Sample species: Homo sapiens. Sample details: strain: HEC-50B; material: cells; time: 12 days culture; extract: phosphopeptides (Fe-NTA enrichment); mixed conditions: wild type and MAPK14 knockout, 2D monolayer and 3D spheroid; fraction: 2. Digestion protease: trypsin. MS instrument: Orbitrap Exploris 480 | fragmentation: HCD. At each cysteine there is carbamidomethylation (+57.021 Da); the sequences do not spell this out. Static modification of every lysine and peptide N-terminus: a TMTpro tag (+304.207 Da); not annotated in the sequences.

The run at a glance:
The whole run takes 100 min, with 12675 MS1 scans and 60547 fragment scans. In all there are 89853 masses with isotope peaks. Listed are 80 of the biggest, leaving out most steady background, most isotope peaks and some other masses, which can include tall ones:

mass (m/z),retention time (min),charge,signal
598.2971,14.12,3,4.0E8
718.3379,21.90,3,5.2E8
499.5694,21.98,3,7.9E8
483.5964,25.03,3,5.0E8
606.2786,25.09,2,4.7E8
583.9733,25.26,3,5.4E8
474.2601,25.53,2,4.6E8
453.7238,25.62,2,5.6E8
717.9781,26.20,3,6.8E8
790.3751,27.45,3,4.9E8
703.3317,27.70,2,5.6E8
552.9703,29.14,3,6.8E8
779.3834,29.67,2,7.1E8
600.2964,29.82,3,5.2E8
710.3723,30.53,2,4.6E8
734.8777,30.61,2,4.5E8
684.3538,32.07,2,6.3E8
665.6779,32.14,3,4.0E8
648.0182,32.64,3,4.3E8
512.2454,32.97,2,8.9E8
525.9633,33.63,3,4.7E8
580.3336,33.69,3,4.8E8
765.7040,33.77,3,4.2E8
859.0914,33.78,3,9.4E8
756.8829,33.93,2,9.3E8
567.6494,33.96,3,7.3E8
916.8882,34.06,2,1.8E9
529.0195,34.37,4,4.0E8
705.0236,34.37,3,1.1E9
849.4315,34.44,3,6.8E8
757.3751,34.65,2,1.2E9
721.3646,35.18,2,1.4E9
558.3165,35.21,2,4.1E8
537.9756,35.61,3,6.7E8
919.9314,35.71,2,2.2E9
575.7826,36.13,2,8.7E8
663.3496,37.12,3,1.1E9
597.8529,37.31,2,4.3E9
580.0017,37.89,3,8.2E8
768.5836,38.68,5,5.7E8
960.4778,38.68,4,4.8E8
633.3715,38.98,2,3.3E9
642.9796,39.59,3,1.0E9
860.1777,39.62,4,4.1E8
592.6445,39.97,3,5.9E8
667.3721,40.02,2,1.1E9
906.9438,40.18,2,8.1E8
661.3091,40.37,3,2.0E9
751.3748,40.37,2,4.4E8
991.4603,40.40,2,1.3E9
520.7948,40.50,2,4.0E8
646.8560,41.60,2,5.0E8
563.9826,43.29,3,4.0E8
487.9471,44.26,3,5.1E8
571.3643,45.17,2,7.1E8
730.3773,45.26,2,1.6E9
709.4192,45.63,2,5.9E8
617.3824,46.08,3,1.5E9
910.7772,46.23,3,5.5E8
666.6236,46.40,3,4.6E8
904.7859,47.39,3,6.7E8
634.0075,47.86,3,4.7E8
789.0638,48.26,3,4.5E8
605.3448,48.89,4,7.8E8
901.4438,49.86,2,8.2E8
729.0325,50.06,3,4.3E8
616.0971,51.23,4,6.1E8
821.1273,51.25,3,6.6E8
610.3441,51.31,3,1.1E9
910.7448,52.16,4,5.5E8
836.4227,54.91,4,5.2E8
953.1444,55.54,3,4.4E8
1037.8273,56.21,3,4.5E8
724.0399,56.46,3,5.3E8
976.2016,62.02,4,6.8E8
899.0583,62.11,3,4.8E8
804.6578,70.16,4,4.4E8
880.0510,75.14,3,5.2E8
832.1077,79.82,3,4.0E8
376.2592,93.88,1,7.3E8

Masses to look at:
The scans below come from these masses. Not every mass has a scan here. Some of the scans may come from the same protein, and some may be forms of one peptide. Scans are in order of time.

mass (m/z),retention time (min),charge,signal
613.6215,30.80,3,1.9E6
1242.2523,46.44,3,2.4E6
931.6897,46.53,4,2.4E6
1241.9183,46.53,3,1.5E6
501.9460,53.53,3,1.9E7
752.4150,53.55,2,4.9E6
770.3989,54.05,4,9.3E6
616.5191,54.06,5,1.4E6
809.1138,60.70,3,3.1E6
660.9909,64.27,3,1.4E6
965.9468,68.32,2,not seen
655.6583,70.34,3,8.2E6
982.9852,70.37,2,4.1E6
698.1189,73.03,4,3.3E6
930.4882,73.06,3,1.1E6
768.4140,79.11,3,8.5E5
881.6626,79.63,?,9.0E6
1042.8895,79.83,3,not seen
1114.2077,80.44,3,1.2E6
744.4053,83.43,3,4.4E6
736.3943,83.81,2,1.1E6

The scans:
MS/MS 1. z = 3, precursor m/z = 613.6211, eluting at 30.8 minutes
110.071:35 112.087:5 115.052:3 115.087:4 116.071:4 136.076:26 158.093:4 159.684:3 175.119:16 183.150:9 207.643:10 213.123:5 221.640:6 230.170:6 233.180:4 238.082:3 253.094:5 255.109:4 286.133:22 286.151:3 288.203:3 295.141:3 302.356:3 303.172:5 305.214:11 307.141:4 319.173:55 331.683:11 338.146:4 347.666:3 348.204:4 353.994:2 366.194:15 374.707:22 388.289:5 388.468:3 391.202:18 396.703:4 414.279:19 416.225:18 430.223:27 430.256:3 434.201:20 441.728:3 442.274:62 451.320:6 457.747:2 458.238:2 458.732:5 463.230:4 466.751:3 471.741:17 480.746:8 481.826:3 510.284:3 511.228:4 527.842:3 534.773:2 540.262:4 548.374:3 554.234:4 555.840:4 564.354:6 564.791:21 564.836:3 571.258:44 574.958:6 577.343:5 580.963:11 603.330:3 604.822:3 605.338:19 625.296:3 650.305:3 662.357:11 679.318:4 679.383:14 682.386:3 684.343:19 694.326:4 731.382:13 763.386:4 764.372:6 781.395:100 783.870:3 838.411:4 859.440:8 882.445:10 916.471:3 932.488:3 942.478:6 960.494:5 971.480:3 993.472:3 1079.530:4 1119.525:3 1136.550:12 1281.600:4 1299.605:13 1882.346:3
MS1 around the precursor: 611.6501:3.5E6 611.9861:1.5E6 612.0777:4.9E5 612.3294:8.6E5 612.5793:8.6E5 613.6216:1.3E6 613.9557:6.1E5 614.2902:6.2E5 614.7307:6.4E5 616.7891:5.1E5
Peak labels: 781.395 is y7, 442.274 is b1, 319.173 is y3, 571.258 is y5, 110.071 is imm H, 430.223 is b5-H3PO4 2+, 136.076 is imm Y, 286.133 is y5 2+, 434.201 is y4, 605.338 is b2, 684.343 is y6, 414.279 is a1, 391.202 is y7 2+, 175.119 is y1, 366.194 is b4-H3PO4 2+, 731.382 is b4-H3PO4, 1299.605 is y12-H3PO4, 1136.550 is y11-H3PO4, 305.214 is whole tag, 662.357 is b3, 331.683 is b3 2+, 580.963 is precursor-H3PO4 3+, 882.445 is y8, 480.746 is b6-H3PO4 2+, 859.440 is b5-H3PO4, 764.372 is y7-NH3, 221.640 is b1 2+, 577.343 is a2, 303.172 is b2 2+, 112.087 is imm R-NH3, 253.094 is internal-HD, 960.494 is b6-H3PO4, 554.234 is y5-NH3, 348.204 is internal-PLH, 540.262 is y10-H3PO4 2+, 763.386 is y7-H2O, 694.326 is b9-H2O 2+, 1079.530 is y10-H3PO4, 463.230 is internal-PLHD, 158.093 is y1-NH3, 650.305 is y12-H3PO4 2+, 993.472 is y9-NH3, 441.728 is y8 2+
Proposed sequence: HYGS[Phospho]QTPLHDGSR [99%]
From: Transcription elongation factor SPT5 (SUPT5H, O00267)

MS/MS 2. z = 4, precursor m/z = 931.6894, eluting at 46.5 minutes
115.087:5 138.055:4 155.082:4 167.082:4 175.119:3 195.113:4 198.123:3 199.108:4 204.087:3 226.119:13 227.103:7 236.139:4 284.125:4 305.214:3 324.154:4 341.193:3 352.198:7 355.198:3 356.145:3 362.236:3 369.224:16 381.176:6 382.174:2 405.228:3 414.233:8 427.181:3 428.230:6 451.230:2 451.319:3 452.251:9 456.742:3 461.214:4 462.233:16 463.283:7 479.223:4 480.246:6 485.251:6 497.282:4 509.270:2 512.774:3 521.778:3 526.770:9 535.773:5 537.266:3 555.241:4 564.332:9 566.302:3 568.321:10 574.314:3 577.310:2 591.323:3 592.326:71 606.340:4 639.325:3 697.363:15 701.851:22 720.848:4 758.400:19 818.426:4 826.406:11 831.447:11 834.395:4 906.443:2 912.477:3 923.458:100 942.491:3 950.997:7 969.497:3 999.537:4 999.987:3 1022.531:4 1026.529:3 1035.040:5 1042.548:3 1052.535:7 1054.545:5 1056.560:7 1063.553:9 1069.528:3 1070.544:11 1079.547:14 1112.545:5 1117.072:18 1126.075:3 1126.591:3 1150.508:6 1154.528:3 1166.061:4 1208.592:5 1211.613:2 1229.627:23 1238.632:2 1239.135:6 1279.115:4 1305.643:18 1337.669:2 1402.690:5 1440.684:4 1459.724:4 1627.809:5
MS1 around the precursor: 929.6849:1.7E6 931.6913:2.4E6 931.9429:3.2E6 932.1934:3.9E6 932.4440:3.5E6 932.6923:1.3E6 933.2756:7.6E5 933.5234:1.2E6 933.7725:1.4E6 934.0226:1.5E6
Peak labels: 923.458 is y8, 592.326 is b3, 1229.627 is y24-H3PO4 2+, 701.851 is y13 2+, 758.400 is b5-H3PO4, 1305.643 is y12, 1117.072 is y22-H3PO4 2+, 462.233 is y8 2+, 369.224 is y3, 697.363 is y6, 1079.547 is y10, 226.119 is internal-PQ, 1070.544 is b9-H3PO4, 826.406 is y7, 568.321 is y5, 564.332 is a3, 352.198 is y3-NH3, 227.103 is internal-EP, 463.283 is b2, 480.246 is internal-PPEGV, 381.176 is internal-GPPE, 1150.508 is b9-H2O, 1402.690 is y13, 1627.809 is y16, 1112.545 is b20-H3PO4 2+, 1208.592 is y11, 155.082 is internal-PG, 199.108 is internal-TP, 497.282 is y4, 284.125 is internal-PEG, 1459.724 is y14, 1166.061 is y22 2+, 555.241 is internal-PEEAQ, 1022.531 is y9, 818.426 is b14-H3PO4 2+, 324.154 is internal-PPE, 195.113 is internal-PP, 566.302 is internal-PQPSR, 198.123 is internal-PQ-CO, 574.314 is b3-H2O, 175.119 is y1, 912.477 is b7-H3PO4, 362.236 is b1, 305.214 is whole tag, 356.145 is internal-PEE, 969.497 is b8-H3PO4, 427.181 is internal-PEEA, 999.987 is b17-H3PO4 2+, 341.193 is internal-PSR
Proposed sequence: GTEPS[Phospho]PGGTPQPSRPVS[Phospho]PAGPPEGVPEEAQPPR [90%]; or GTEPS[Phospho]PGGTPQPS[Phospho]RPVSPAGPPEGVPEEAQPPR [5%]
From: B-cell CLL/lymphoma 7 protein family member C (BCL7C, Q8WUZ0)

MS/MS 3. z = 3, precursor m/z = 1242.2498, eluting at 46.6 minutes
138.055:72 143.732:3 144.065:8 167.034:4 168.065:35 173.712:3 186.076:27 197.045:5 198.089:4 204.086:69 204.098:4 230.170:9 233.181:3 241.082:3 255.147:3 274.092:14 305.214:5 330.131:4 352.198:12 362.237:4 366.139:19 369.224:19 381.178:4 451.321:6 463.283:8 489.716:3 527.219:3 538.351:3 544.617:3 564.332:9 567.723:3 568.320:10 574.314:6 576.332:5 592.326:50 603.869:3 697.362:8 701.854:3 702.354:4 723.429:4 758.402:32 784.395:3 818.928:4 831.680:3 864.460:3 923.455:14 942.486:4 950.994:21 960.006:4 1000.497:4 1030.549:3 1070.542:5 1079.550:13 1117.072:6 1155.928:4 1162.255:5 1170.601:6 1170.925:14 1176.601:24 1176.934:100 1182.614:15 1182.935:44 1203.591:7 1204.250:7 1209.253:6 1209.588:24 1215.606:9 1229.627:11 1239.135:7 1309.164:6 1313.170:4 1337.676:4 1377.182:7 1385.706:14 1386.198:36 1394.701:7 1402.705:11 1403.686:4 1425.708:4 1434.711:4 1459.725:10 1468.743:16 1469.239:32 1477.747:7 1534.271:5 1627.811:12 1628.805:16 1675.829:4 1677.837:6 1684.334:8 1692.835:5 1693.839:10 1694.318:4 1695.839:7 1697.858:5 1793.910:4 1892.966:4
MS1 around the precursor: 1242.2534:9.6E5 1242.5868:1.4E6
Peak labels: 592.326 is b3, 1386.198 is y28-H3PO4 2+ isotope, 758.402 is b5-H3PO4, 1209.588 is b22-H3PO4 2+, 369.224 is y3, 1628.805 is y16 isotope, 1385.706 is y28-H3PO4 2+, 923.455 is y8, 1079.550 is y10, 352.198 is y3-NH3, 1627.811 is y16, 1402.705 is y13, 1229.627 is y24-H3PO4 2+, 568.320 is y5, 1459.725 is y14, 564.332 is a3, 463.283 is b2, 697.362 is y6, 1377.182 is y27-H2O 2+, 1209.253 is precursor-H3PO4 3+, 574.314 is b3-H2O, 1117.072 is y22-H3PO4 2+, 1070.542 is b9-H3PO4, 305.214 is whole tag, 1892.966 is y19-H3PO4, 1434.711 is y28 2+, 362.237 is b1, 330.131 is internal-EEA, 1425.708 is y28-H2O 2+, 702.354 is y13 2+ isotope, 381.178 is internal-GPPE, 255.147 is y2-NH3, 701.854 is y13 2+
Proposed sequence: GTEPS[Phospho]PGGTPQPSRPVS[Phospho]PAGPPEGVPEEAQPPR at M+1 [80%]; or GTEPS[Phospho]PGGTPQPS[Phospho]RPVSPAGPPEGVPEEAQPPR at M+1 [10%]
From: B-cell CLL/lymphoma 7 protein family member C (BCL7C, Q8WUZ0)

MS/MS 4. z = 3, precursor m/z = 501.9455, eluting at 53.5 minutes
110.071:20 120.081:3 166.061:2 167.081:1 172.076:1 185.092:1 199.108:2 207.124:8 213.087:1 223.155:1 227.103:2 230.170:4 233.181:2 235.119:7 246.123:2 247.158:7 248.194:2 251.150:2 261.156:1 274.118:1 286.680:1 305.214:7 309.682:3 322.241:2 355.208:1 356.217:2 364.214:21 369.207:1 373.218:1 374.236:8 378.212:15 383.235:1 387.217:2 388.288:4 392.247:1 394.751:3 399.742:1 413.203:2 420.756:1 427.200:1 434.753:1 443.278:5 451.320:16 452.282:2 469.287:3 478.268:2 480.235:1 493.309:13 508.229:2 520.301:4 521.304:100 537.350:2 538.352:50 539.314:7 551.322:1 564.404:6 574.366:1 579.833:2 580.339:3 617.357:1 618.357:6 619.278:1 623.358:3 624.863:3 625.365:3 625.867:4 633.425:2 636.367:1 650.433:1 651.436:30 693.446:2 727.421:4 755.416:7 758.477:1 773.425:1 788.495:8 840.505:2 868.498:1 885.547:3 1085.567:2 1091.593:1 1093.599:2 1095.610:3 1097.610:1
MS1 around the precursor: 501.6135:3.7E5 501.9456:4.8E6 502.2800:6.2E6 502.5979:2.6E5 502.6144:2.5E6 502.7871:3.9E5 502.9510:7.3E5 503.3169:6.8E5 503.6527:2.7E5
Peak labels: 521.304 is b2-H3PO4, 538.352 is y2, 651.436 is y3, 110.071 is imm H, 451.320 is y1, 378.212 is b4-H3PO4 2+, 788.495 is y4, 207.124 is internal-PH-CO, 755.416 is b4-H3PO4, 235.119 is internal-PH, 305.214 is whole tag, 618.357 is b3-H3PO4, 443.278 is y5 2+, 885.547 is y5, 394.751 is y4 2+, 469.287 is precursor-H3PO4 3+, 120.081 is imm F, 633.425 is y3-H2O, 251.150 is internal-HI, 478.268 is b6-H3PO4 2+, 223.155 is internal-HI-CO, 868.498 is b5-H3PO4, 427.200 is b4 2+, 619.278 is b2, 434.753 is b5-H3PO4 2+
Proposed sequence: S[Phospho]FPHISK [90%]; or S[Phospho]FPHLSK [10%]
From: Uncharacterized protein C1orf226 (C1orf226, A1L170) (or a close relative)

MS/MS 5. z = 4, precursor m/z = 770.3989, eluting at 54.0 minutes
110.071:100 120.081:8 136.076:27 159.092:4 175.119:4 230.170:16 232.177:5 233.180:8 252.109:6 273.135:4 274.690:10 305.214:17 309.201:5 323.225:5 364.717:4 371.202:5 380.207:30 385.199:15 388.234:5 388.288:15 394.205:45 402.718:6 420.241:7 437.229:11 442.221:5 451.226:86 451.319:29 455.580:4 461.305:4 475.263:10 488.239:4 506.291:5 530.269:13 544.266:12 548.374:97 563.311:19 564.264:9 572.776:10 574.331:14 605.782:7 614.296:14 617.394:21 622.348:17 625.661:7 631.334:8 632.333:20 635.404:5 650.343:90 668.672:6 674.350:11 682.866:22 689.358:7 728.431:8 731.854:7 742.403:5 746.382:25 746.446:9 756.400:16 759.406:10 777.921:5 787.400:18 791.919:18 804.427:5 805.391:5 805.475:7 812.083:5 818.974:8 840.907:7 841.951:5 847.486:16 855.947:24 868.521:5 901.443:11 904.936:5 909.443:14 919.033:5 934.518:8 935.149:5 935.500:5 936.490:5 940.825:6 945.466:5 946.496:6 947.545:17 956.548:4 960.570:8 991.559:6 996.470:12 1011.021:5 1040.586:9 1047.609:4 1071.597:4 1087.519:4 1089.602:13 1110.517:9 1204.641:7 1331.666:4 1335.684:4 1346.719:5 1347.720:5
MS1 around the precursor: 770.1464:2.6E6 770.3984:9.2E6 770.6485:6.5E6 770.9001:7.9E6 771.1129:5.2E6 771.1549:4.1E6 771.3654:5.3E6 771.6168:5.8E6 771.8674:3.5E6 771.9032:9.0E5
Peak labels: 110.071 is imm H, 548.374 is y2, 650.343 is b5, 451.226 is b7 2+, 394.205 is b6 2+, 451.319 is y1, 617.394 is y3-H3PO4, 632.333 is b5-H2O, 563.311 is b4, 787.400 is b6, 305.214 is whole tag, 622.348 is a5, 947.545 is y12-H3PO4 2+, 847.486 is y5-H3PO4, 385.199 is b6-H2O 2+, 614.296 is b10-H2O 2+, 1089.602 is y7-H3PO4, 544.266 is b8 2+, 901.443 is b7, 674.350 is b14 3+, 572.776 is b9 2+, 274.690 is y2 2+, 759.406 is a6, 564.264 is b9-NH3 2+, 1040.586 is y13-H3PO4 2+, 631.334 is b13 3+, 818.974 is y9-H3PO4 2+, 960.570 is y6-H3PO4, 1204.641 is y8-H3PO4, 946.496 is b13 2+, 252.109 is internal-HN, 442.221 is b7-H2O 2+, 1011.021 is b14 2+, 506.291 is b3, 309.201 is y3-H3PO4 2+, 919.033 is y11-H3PO4 2+, 945.466 is y5, 159.092 is imm W, 1087.519 is b8
Proposed sequence: GGSGSHNWGTVKDELTES[Phospho]PK [95%]
From: SERPINE1 mRNA-binding protein 1 (SERBP1, Q8NC51)

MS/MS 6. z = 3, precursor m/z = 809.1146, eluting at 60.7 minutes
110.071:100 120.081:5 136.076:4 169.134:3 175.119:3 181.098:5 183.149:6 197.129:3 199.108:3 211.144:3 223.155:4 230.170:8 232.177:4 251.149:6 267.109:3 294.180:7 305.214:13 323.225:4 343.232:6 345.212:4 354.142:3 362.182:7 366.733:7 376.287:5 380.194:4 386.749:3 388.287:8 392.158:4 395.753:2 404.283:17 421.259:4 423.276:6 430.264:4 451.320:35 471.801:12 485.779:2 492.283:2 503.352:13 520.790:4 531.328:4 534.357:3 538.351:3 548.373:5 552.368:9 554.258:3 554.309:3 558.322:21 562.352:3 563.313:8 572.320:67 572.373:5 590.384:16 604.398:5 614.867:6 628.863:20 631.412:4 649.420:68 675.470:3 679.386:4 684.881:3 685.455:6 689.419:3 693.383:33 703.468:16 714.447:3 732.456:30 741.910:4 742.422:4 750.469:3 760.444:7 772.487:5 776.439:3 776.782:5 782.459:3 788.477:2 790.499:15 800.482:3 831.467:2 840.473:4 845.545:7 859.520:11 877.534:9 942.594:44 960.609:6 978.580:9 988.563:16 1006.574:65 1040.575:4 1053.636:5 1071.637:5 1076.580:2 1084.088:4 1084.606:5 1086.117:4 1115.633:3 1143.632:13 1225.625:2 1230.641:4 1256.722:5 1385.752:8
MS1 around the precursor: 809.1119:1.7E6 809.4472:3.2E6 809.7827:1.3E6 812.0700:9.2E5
Peak labels: 110.071 is imm H, 649.420 is y3, 572.320 is b8 2+, 1006.574 is b7, 942.594 is y6-H3PO4, 451.320 is y1, 693.383 is b10 2+, 732.456 is y4-H3PO4, 628.863 is b9 2+, 404.283 is b1, 590.384 is b3, 703.468 is b4, 988.563 is b7-H2O, 790.499 is b5, 503.352 is b2, 305.214 is whole tag, 1143.632 is b8, 471.801 is y6-H3PO4 2+, 859.520 is b6-H2O, 552.368 is y2, 978.580 is a7, 877.534 is b6, 563.313 is b8-H2O 2+, 1385.752 is b10, 845.545 is y5-H3PO4, 362.182 is internal-EHL-H2O, 366.733 is y4-H3PO4 2+, 251.149 is internal-HL, 183.149 is internal-PI-CO, 423.276 is y5-H3PO4 2+, 685.455 is b4-H2O, 376.287 is a1, 1256.722 is b9, 572.373 is b3-H2O, 1071.637 is y7-H3PO4, 181.098 is internal-PT-H2O, 772.487 is b5-H2O, 520.790 is y6 2+, 1040.575 is y6, 380.194 is internal-EHL, 392.158 is internal-PIT[Phospho], 631.412 is y3-H2O, 741.910 is b11 2+, 223.155 is internal-HL-CO, 675.470 is a4, 267.109 is internal-EH, 1115.633 is a8, 211.144 is internal-PI, 534.357 is y2-H2O, 199.108 is internal-PT, 354.142 is internal-SEH
Proposed sequence: VVSISSEHLEPIT[Phospho]PTK [99%]
From: Transcription elongation factor SPT5 (SUPT5H, O00267)

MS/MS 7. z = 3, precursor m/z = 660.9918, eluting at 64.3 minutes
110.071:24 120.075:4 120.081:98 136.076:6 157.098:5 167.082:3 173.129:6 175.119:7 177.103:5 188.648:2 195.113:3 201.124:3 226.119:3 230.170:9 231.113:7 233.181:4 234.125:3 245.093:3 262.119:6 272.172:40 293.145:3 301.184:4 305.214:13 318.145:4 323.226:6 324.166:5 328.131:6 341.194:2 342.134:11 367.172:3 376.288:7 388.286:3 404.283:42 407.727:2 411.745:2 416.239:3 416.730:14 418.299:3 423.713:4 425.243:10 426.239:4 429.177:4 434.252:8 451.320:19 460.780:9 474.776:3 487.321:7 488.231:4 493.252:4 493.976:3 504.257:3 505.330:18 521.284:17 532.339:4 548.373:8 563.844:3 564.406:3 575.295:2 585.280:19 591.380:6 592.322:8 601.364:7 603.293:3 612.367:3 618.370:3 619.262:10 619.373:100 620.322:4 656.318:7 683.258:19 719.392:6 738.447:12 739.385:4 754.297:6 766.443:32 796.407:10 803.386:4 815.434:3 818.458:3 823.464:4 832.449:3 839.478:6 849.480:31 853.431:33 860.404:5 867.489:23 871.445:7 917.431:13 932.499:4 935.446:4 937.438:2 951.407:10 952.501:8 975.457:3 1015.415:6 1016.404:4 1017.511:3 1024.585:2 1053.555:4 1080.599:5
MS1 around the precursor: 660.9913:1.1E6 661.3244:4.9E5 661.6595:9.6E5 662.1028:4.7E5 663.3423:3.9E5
Peak labels: 619.373 is b3, 120.081 is imm F, 404.283 is b1, 272.172 is y2, 766.443 is b4, 849.480 is b5-H2O, 867.489 is b5, 683.258 is y5, 585.280 is y5-H3PO4, 505.330 is b2, 917.431 is y9-H3PO4, 305.214 is whole tag, 738.447 is a4, 342.134 is y5 2+, 951.407 is y9-CH4SO, 619.262 is y5-CH4SO, 175.119 is y1, 376.288 is a1, 601.364 is b3-H2O, 487.321 is b2-H2O, 656.318 is y6-H3PO4, 591.380 is a3, 262.119 is internal-NF, 1015.415 is y9, 754.297 is y6, 173.129 is internal-TV-CO, 157.098 is internal-VG, 860.404 is y8-H3PO4, 1080.599 is b8, 803.386 is y7-H3PO4, 488.231 is y4-H3PO4, 234.125 is internal-NF-CO, 201.124 is internal-TV, 293.145 is y5-H3PO4 2+, 245.093 is internal-PM[Oxidation], 341.194 is y3-H3PO4
Proposed sequence: VTNFTVGGFAPM[Oxidation]S[Phospho]PR [99%]
From: Transcription elongation factor SPT5 (SUPT5H, O00267)

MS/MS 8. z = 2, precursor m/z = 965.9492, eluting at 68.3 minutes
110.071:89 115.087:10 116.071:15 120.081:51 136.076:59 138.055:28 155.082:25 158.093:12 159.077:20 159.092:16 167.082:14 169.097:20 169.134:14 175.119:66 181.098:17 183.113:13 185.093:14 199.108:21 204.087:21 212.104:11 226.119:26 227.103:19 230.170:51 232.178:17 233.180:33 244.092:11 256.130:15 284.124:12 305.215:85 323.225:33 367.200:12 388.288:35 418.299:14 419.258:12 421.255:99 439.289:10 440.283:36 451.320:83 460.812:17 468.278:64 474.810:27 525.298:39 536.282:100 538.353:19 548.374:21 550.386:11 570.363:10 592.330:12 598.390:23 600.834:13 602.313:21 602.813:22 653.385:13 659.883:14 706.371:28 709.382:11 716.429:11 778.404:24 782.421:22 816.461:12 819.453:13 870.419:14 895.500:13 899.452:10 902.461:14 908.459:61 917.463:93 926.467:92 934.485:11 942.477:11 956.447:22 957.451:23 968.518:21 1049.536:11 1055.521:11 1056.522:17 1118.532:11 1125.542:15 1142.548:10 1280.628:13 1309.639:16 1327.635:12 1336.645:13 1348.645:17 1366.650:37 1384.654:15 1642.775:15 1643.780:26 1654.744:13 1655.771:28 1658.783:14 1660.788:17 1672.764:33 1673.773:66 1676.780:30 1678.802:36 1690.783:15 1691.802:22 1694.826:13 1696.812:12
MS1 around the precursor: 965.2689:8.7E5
Peak labels: 536.282 is y4, 421.255 is y3, 305.215 is whole tag, 175.119 is y1, 468.278 is b1, 136.076 is imm Y, 120.081 is imm F, 525.298 is b2, 440.283 is a1, 778.404 is b5-H3PO4, 957.451 is y8 isotope, 956.447 is y8, 158.093 is y1-NH3, 1055.521 is y9, 1142.548 is y10
Proposed sequence: YGPS[Phospho]SVSFADDFVR [50%]; or YGPSS[Phospho]VSFADDFVR [45%]
From: Serpin H1 (SERPINH1, P50454)

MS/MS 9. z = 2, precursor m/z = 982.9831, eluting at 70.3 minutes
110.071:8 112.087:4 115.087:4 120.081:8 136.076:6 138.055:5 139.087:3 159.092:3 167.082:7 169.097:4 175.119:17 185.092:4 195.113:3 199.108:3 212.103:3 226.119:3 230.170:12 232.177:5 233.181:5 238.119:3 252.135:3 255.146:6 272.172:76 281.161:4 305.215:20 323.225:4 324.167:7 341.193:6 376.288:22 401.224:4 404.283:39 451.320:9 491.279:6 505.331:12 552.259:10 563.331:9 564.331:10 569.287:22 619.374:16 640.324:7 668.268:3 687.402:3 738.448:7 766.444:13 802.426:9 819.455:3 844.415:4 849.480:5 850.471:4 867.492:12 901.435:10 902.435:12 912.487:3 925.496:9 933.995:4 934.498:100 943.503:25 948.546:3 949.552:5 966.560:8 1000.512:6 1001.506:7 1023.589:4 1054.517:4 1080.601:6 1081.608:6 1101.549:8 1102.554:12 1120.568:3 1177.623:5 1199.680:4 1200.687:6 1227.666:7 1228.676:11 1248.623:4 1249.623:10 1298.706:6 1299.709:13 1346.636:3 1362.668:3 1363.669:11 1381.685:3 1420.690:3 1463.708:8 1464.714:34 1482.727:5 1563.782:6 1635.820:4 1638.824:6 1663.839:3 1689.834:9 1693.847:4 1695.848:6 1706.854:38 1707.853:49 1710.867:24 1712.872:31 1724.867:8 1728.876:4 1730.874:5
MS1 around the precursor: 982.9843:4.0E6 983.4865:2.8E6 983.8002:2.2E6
Compared with scan 7, the neutral mass is about 16.00 Da lighter. Recurring here: that scan's b1, b2, b3, b4, b5, b8, y1 and y2.
Peak labels: 272.172 is y2, 404.283 is b1, 569.287 is y5-H3PO4, 376.288 is a1, 305.215 is whole tag, 175.119 is y1, 619.374 is b3, 766.444 is b4, 867.492 is b5, 505.331 is b2, 902.435 is y9-H3PO4 isotope, 901.435 is y9-H3PO4, 120.081 is imm F, 1101.549 is y11-H3PO4, 966.560 is b6, 1463.708 is y14-H3PO4, 738.448 is a4, 640.324 is y6-H3PO4, 1227.666 is b9, 1298.706 is b10, 1081.608 is b8 isotope, 1000.512 is y10-H3PO4, 341.193 is y3-H3PO4, 255.146 is y2-NH3, 1080.601 is b8, 1200.687 is a9 isotope, 849.480 is b5-H2O, 933.995 is precursor-H3PO4 2+, 1023.589 is b7, 1248.623 is y12-H3PO4, 112.087 is imm R-NH3, 1199.680 is a9, 850.471 is b5-NH3, 844.415 is y8-H3PO4, 948.546 is b6-H2O, 1362.668 is y13-H3PO4
Proposed sequence: VTNFTVGGFAPMS[Phospho]PR [99%]
From: Transcription elongation factor SPT5 (SUPT5H, O00267)

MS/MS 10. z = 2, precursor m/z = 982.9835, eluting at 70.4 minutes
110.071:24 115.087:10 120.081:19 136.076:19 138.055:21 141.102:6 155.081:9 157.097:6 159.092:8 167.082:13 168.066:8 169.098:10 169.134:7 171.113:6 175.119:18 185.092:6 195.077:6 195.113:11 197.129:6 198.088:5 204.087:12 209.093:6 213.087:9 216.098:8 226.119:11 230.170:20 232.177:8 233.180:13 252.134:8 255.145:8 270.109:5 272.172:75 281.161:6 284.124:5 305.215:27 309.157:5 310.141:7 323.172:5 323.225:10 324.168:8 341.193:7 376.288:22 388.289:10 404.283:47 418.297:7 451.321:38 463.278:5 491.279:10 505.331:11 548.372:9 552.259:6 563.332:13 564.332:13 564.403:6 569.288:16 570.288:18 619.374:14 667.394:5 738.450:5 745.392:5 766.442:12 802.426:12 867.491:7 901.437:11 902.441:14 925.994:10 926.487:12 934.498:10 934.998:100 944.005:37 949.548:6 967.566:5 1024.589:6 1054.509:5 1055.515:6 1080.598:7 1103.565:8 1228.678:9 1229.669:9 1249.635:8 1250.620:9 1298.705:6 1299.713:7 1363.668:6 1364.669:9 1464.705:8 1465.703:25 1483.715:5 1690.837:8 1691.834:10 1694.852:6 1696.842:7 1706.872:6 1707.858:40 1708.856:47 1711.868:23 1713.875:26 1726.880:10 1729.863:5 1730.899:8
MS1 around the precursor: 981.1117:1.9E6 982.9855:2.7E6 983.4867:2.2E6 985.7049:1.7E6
Same precursor as scan 9 and at about the same time. Recurring here: scan 9's b2, b3, b4, b5, b8, b10, y1 and y2.
Peak labels: 272.172 is y2, 404.283 is b1, 305.215 is whole tag, 376.288 is a1, 120.081 is imm F, 175.119 is y1, 569.288 is y5-H3PO4, 619.374 is b3, 766.442 is b4, 505.331 is b2, 901.437 is y9-H3PO4, 255.145 is y2-NH3, 867.491 is b5, 1299.713 is b10 isotope, 1080.598 is b8, 341.193 is y3-H3PO4, 1298.705 is b10, 738.450 is a4
Proposed sequence: VTNFTVGGFAPMS[Phospho]PR [99%]
From: Transcription elongation factor SPT5 (SUPT5H, O00267)

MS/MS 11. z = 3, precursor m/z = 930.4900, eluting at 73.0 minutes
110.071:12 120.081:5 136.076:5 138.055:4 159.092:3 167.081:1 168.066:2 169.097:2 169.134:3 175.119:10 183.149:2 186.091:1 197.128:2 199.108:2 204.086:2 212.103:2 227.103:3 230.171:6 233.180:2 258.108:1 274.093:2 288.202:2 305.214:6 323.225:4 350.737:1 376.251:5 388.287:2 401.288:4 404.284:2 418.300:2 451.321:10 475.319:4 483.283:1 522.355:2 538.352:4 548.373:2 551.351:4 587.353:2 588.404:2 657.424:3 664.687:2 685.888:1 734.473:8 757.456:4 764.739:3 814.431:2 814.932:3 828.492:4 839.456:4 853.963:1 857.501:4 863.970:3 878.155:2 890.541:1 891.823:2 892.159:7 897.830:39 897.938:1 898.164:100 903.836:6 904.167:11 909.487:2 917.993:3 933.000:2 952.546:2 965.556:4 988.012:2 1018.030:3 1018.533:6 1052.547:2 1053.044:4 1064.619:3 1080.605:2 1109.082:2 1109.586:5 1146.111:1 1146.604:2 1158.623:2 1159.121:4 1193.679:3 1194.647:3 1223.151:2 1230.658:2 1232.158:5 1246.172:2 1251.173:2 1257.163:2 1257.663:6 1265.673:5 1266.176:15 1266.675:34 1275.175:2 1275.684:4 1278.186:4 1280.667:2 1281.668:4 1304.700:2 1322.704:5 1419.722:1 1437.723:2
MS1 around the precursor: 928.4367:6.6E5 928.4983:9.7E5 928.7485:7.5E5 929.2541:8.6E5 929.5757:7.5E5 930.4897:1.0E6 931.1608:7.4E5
Peak labels: 898.164 is precursor-H3PO4 3+ isotope, 897.830 is precursor-H3PO4 3+, 110.071 is imm H, 175.119 is y1, 1018.533 is y18 2+ isotope, 305.214 is whole tag, 376.251 is b1, 1322.704 is y12, 1109.586 is y20-H3PO4 2+ isotope, 828.492 is y8, 401.288 is y3, 475.319 is b2, 965.556 is y9, 757.456 is y7, 857.501 is b6-H3PO4, 1159.121 is y21-H3PO4 2+ isotope, 1053.044 is y19-H3PO4 2+ isotope, 1064.619 is y10, 917.993 is y16 2+, 657.424 is b4-H3PO4, 1018.030 is y18 2+, 863.970 is b13-H3PO4 2+, 814.932 is b12-H3PO4 2+ isotope, 1146.604 is b19-H3PO4 2+ isotope, 1052.547 is y19-H3PO4 2+, 814.431 is b12-H3PO4 2+, 1437.723 is y13, 1109.082 is y20-H3PO4 2+, 587.353 is y5, 588.404 is b3, 1158.623 is y21-H3PO4 2+, 1304.700 is y12-H2O, 288.202 is y2, 909.487 is y16-NH3 2+, 853.963 is y15 2+, 1419.722 is y13-H2O, 1146.111 is b19-H3PO4 2+, 483.283 is y9 2+
Proposed sequence: AVLS[Phospho]AEQLRDEEVHAGLGELLR [99%]
From: Serpin H1 (SERPINH1, P50454)

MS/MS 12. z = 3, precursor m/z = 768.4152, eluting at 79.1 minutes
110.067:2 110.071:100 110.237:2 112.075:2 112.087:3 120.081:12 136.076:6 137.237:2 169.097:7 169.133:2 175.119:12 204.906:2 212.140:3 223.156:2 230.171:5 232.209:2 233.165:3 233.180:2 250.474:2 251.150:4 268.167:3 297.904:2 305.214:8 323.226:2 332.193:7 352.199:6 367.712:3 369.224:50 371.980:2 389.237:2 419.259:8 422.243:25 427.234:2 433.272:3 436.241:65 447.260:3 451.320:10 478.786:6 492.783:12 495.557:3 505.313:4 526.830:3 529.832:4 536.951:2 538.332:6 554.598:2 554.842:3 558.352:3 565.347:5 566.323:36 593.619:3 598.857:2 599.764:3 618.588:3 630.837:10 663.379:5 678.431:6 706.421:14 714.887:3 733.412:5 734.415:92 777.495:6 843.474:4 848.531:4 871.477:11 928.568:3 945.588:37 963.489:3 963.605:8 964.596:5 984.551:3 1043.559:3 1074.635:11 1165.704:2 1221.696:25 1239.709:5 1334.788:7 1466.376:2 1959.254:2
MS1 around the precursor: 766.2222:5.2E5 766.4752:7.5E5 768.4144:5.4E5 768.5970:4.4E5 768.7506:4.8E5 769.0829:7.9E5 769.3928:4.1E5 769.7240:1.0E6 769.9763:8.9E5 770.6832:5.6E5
Peak labels: 110.071 is imm H, 734.415 is b4, 436.241 is b5 2+, 369.224 is y3, 945.588 is y9-H3PO4, 566.323 is b2, 1221.696 is y11-H3PO4, 706.421 is a4, 175.119 is y1, 492.783 is b6 2+, 120.081 is imm F, 1074.635 is y10-H3PO4, 871.477 is b5, 630.837 is b8 2+, 419.259 is b1, 305.214 is whole tag, 1334.788 is y12-H3PO4, 169.097 is internal-PA, 352.199 is y3-NH3, 777.495 is y7-H3PO4, 678.431 is y6-H3PO4, 538.332 is a2, 663.379 is b3, 565.347 is y5-H3PO4, 848.531 is y8-H3PO4, 251.150 is internal-HI, 843.474 is a5, 268.167 is internal-PAV, 112.087 is imm R-NH3, 1043.559 is y9, 984.551 is b6, 714.887 is b10 2+, 223.156 is internal-HI-CO, 427.234 is b5-H2O 2+
Proposed sequence: NFPAHIFEPAVLLT[Phospho]PPR [99%]
From: Spindle and centriole-associated protein 1 (SPICE1, Q8N0Z3)

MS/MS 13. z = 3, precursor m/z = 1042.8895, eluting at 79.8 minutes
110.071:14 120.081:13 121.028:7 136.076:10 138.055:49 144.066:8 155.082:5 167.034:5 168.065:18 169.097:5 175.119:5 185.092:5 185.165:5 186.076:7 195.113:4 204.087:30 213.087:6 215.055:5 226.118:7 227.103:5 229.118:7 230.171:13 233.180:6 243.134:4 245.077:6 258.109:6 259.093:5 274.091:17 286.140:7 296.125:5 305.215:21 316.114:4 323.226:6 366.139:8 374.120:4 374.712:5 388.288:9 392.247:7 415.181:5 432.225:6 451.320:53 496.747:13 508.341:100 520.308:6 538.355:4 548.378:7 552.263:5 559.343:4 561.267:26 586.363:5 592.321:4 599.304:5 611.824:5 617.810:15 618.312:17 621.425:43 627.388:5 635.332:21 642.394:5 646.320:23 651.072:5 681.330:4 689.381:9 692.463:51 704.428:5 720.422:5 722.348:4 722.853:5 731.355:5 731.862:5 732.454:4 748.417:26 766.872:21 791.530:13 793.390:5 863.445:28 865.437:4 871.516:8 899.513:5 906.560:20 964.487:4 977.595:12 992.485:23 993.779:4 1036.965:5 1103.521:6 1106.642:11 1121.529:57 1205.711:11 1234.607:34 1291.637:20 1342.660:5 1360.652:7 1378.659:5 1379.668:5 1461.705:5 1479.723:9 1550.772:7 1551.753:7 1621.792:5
Peak labels: 508.341 is y2, 1121.529 is b7, 451.320 is y1, 692.463 is y4, 621.425 is y3, 1234.607 is b8, 863.445 is b5, 748.417 is b4, 992.485 is b6, 305.215 is whole tag, 635.332 is b3, 906.560 is y6, 1291.637 is b9, 618.312 is b3-NH3, 791.530 is y5, 977.595 is y7, 1205.711 is y9, 1106.642 is y8, 1479.723 is b11, 392.247 is b1, 286.140 is internal-ADV, 229.118 is internal-DL, 1360.652 is b10-H2O, 258.109 is internal-AGE, 520.308 is b2, 245.077 is internal-DE, 1103.521 is b7-H2O, 1379.668 is b10 isotope, 1461.705 is b11-H2O, 1621.792 is b13, 415.181 is internal-VEAD, 1378.659 is b10, 720.422 is a4, 259.093 is internal-EE, 374.120 is internal-DEE, 964.487 is a6, 243.134 is internal-EL, 316.114 is internal-EAD
Proposed sequence: SQDLDEELGSTAAGEIVEADVAIGK at M+1 [99%]
From: Isoform 2 of Bromodomain-containing protein 8 (BRD8, Q9H0E9-2) (or a close relative)

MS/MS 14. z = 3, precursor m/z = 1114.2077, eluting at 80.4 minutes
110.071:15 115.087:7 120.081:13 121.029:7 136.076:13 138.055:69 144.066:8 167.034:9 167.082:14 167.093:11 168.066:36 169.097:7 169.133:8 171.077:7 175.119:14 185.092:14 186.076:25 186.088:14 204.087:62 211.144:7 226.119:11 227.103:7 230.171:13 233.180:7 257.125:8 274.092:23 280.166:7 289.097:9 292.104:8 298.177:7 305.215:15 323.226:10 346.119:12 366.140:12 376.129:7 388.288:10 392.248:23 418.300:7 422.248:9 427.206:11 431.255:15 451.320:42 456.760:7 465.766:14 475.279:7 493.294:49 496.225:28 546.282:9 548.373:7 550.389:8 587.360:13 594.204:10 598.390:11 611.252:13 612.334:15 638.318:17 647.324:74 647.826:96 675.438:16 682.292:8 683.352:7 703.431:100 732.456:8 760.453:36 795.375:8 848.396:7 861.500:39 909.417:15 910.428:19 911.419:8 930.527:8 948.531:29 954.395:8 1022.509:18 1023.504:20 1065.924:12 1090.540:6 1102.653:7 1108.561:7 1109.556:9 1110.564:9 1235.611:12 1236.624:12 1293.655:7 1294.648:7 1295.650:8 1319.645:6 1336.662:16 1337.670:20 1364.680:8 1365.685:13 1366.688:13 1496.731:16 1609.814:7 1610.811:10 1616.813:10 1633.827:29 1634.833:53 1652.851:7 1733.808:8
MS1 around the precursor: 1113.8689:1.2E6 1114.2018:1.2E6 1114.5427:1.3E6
Peak labels: 703.431 is b4, 1634.833 is y15-H3PO4 isotope, 493.294 is b2, 861.500 is b6, 760.453 is b5, 948.531 is b7, 1633.827 is y15-H3PO4, 496.225 is y4-H3PO4, 392.248 is b1, 1023.504 is y9-H3PO4 isotope, 1337.670 is y12-H3PO4 isotope, 910.428 is y8-H3PO4 isotope, 1022.509 is y9-H3PO4, 1336.662 is y12-H3PO4, 675.438 is a4, 110.071 is imm H, 612.334 is internal-PSITNV, 909.417 is y8-H3PO4, 305.215 is whole tag, 175.119 is y1, 611.252 is y5-H3PO4, 1366.688 is b11 2nd isotope, 1365.685 is b11 isotope, 1236.624 is b9, 346.119 is internal-CQG, 1235.611 is y11-H3PO4, 427.206 is y3, 594.204 is y4, 1110.564 is b8 2nd isotope, 1109.556 is b8 isotope, 795.375 is y7-H3PO4, 1295.650 is b10 2nd isotope, 1364.680 is b11, 732.456 is a5, 682.292 is y6-H3PO4, 257.125 is internal-QGA, 930.527 is b7-H2O, 376.129 is internal-SCQ, 475.279 is b2-H2O, 280.166 is internal-LPS-H2O, 298.177 is internal-LPS, 1294.648 is b10 isotope, 1108.561 is b8, 1293.655 is b10
Proposed sequence: STPIGTSCQGAMLPSITNVINLADS[Phospho]HDR at M+1 [99%]
From: Transformation/transcription domain-associated protein (TRRAP, Q9Y4A5)

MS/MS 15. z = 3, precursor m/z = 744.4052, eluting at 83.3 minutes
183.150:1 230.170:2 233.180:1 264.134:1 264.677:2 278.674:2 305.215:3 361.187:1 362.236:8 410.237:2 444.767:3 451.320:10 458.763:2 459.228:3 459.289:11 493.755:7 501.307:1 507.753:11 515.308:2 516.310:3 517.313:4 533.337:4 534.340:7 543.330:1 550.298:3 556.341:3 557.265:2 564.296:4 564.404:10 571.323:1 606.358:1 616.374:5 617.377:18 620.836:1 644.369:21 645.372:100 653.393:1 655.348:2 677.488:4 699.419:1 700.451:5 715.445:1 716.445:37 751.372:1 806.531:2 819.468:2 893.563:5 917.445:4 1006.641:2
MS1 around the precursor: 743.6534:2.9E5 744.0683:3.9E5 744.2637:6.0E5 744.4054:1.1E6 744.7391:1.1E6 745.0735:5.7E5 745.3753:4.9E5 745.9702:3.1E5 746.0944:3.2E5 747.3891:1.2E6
Peak labels: 459.289 is b2-H3PO4, 451.320 is y1, 564.404 is y2, 893.563 is y5, 677.488 is y3, 917.445 is b6-H3PO4, 305.215 is whole tag, 556.341 is b3-H3PO4, 557.265 is b2, 1006.641 is y6, 806.531 is y4, 751.372 is b4, 653.393 is b4-H3PO4
Proposed sequence: AT[Phospho]PPPS[Phospho]PLLSELLK [99%]
From: Isoform 2 of Bromodomain-containing protein 8 (BRD8, Q9H0E9-2) (or a close relative)

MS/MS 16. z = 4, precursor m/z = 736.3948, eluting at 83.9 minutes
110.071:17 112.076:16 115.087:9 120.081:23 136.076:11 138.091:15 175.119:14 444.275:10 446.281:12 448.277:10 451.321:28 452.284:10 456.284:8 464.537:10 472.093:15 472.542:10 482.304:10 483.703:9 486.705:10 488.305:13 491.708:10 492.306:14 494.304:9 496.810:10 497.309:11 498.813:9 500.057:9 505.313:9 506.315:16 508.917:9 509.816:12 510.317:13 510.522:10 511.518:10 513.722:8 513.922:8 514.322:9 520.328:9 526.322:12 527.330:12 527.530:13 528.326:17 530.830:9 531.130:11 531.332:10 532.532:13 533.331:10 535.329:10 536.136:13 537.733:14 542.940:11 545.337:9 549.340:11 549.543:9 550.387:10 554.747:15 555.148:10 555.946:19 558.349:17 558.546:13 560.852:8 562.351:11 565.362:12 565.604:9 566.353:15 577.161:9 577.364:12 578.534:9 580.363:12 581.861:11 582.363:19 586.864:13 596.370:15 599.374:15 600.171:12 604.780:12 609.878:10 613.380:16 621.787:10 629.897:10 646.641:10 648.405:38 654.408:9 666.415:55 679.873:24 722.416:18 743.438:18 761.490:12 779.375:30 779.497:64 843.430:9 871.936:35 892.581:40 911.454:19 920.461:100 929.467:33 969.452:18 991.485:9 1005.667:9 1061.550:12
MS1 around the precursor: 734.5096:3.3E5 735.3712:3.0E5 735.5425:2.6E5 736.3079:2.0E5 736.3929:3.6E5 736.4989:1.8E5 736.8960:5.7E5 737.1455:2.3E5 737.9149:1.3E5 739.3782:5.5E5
Peak labels: 920.461 is y19-H3PO4 2+, 779.497 is b4, 666.415 is b3, 892.581 is b5, 648.405 is b3-H2O, 871.936 is y18-H3PO4 2+, 779.375 is y7, 120.081 is imm F, 969.452 is y19 2+, 175.119 is y1, 761.490 is b4-H2O, 565.362 is b2, 646.641 is y19 3+, 452.284 is b1, 843.430 is y17-H3PO4 2+, 1005.667 is b6
Proposed sequence: FITLLLPGGAQTAVRPGS[Phospho]PSTSTMR [80%]; or FITLLLPGGAQT[Phospho]AVRPGSPSTSTMR [10%]
From: Transformation/transcription domain-associated protein (TRRAP, Q9Y4A5)

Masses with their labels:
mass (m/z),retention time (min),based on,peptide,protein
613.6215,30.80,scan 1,HYGS[Phospho]QTPLHDGSR,SUPT5H
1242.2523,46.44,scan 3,GTEPS[Phospho]PGGTPQPSRPVS[Phospho]PAGPPEGVPEEAQPPR at M+1 (site uncertain),BCL7C
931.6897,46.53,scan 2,GTEPS[Phospho]PGGTPQPSRPVS[Phospho]PAGPPEGVPEEAQPPR (site uncertain),BCL7C
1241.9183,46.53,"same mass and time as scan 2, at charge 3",GTEPS[Phospho]PGGTPQPSRPVS[Phospho]PAGPPEGVPEEAQPPR (site uncertain),BCL7C
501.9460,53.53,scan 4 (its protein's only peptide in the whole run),S[Phospho]FPHISK,C1orf226 (or a close relative) (rests on one peptide)
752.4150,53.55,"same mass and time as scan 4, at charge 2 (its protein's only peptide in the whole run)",S[Phospho]FPHISK,C1orf226 (or a close relative) (rests on one peptide)
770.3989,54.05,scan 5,GGSGSHNWGTVKDELTES[Phospho]PK,SERBP1
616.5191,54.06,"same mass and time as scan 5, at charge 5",GGSGSHNWGTVKDELTES[Phospho]PK,SERBP1
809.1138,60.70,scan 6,VVSISSEHLEPIT[Phospho]PTK,SUPT5H
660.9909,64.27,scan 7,VTNFTVGGFAPM[Oxidation]S[Phospho]PR,SUPT5H
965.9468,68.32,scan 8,YGPS[Phospho]SVSFADDFVR (site uncertain),SERPINH1
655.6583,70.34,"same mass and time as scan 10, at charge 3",VTNFTVGGFAPMS[Phospho]PR,SUPT5H
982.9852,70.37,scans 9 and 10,VTNFTVGGFAPMS[Phospho]PR,SUPT5H
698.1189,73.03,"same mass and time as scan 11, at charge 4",AVLS[Phospho]AEQLRDEEVHAGLGELLR,SERPINH1
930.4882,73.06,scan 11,AVLS[Phospho]AEQLRDEEVHAGLGELLR,SERPINH1
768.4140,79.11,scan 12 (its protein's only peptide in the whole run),NFPAHIFEPAVLLT[Phospho]PPR,SPICE1 (rests on one peptide)
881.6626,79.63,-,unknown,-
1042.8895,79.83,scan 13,SQDLDEELGSTAAGEIVEADVAIGK at M+1,BRD8 (or a close relative)
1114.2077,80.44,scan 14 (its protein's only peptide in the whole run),STPIGTSCQGAMLPSITNVINLADS[Phospho]HDR at M+1,TRRAP (rests on one peptide)
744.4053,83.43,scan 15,AT[Phospho]PPPS[Phospho]PLLSELLK,BRD8 (or a close relative)
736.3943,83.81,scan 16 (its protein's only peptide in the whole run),FITLLLPGGAQTAVRPGS[Phospho]PSTSTMR (site uncertain),TRRAP (rests on one peptide)

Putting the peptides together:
- Scans 1, 6, 7, 9 and 10: 3 peptides of Transcription elongation factor SPT5 (SUPT5H, O00267). These scans cover residues 654-668, 801-813 and 1022-1037 of its 1087 residues.
- Scans 8 and 11: 2 peptides of Serpin H1 (SERPINH1, P50454). These scans cover residues 95-116 and 135-148 of its 418 residues.
- Scans 13 and 15: 2 peptides of Isoform 2 of Bromodomain-containing protein 8 (BRD8, Q9H0E9-2). These scans cover residues 263-276 and 614-638 of its 951 residues. Each could also come from a close relative.
- Scans 14 and 16: 2 peptides of Transformation/transcription domain-associated protein (TRRAP, Q9Y4A5). These scans cover residues 1611-1635 and 2506-2533 of its 3859 residues.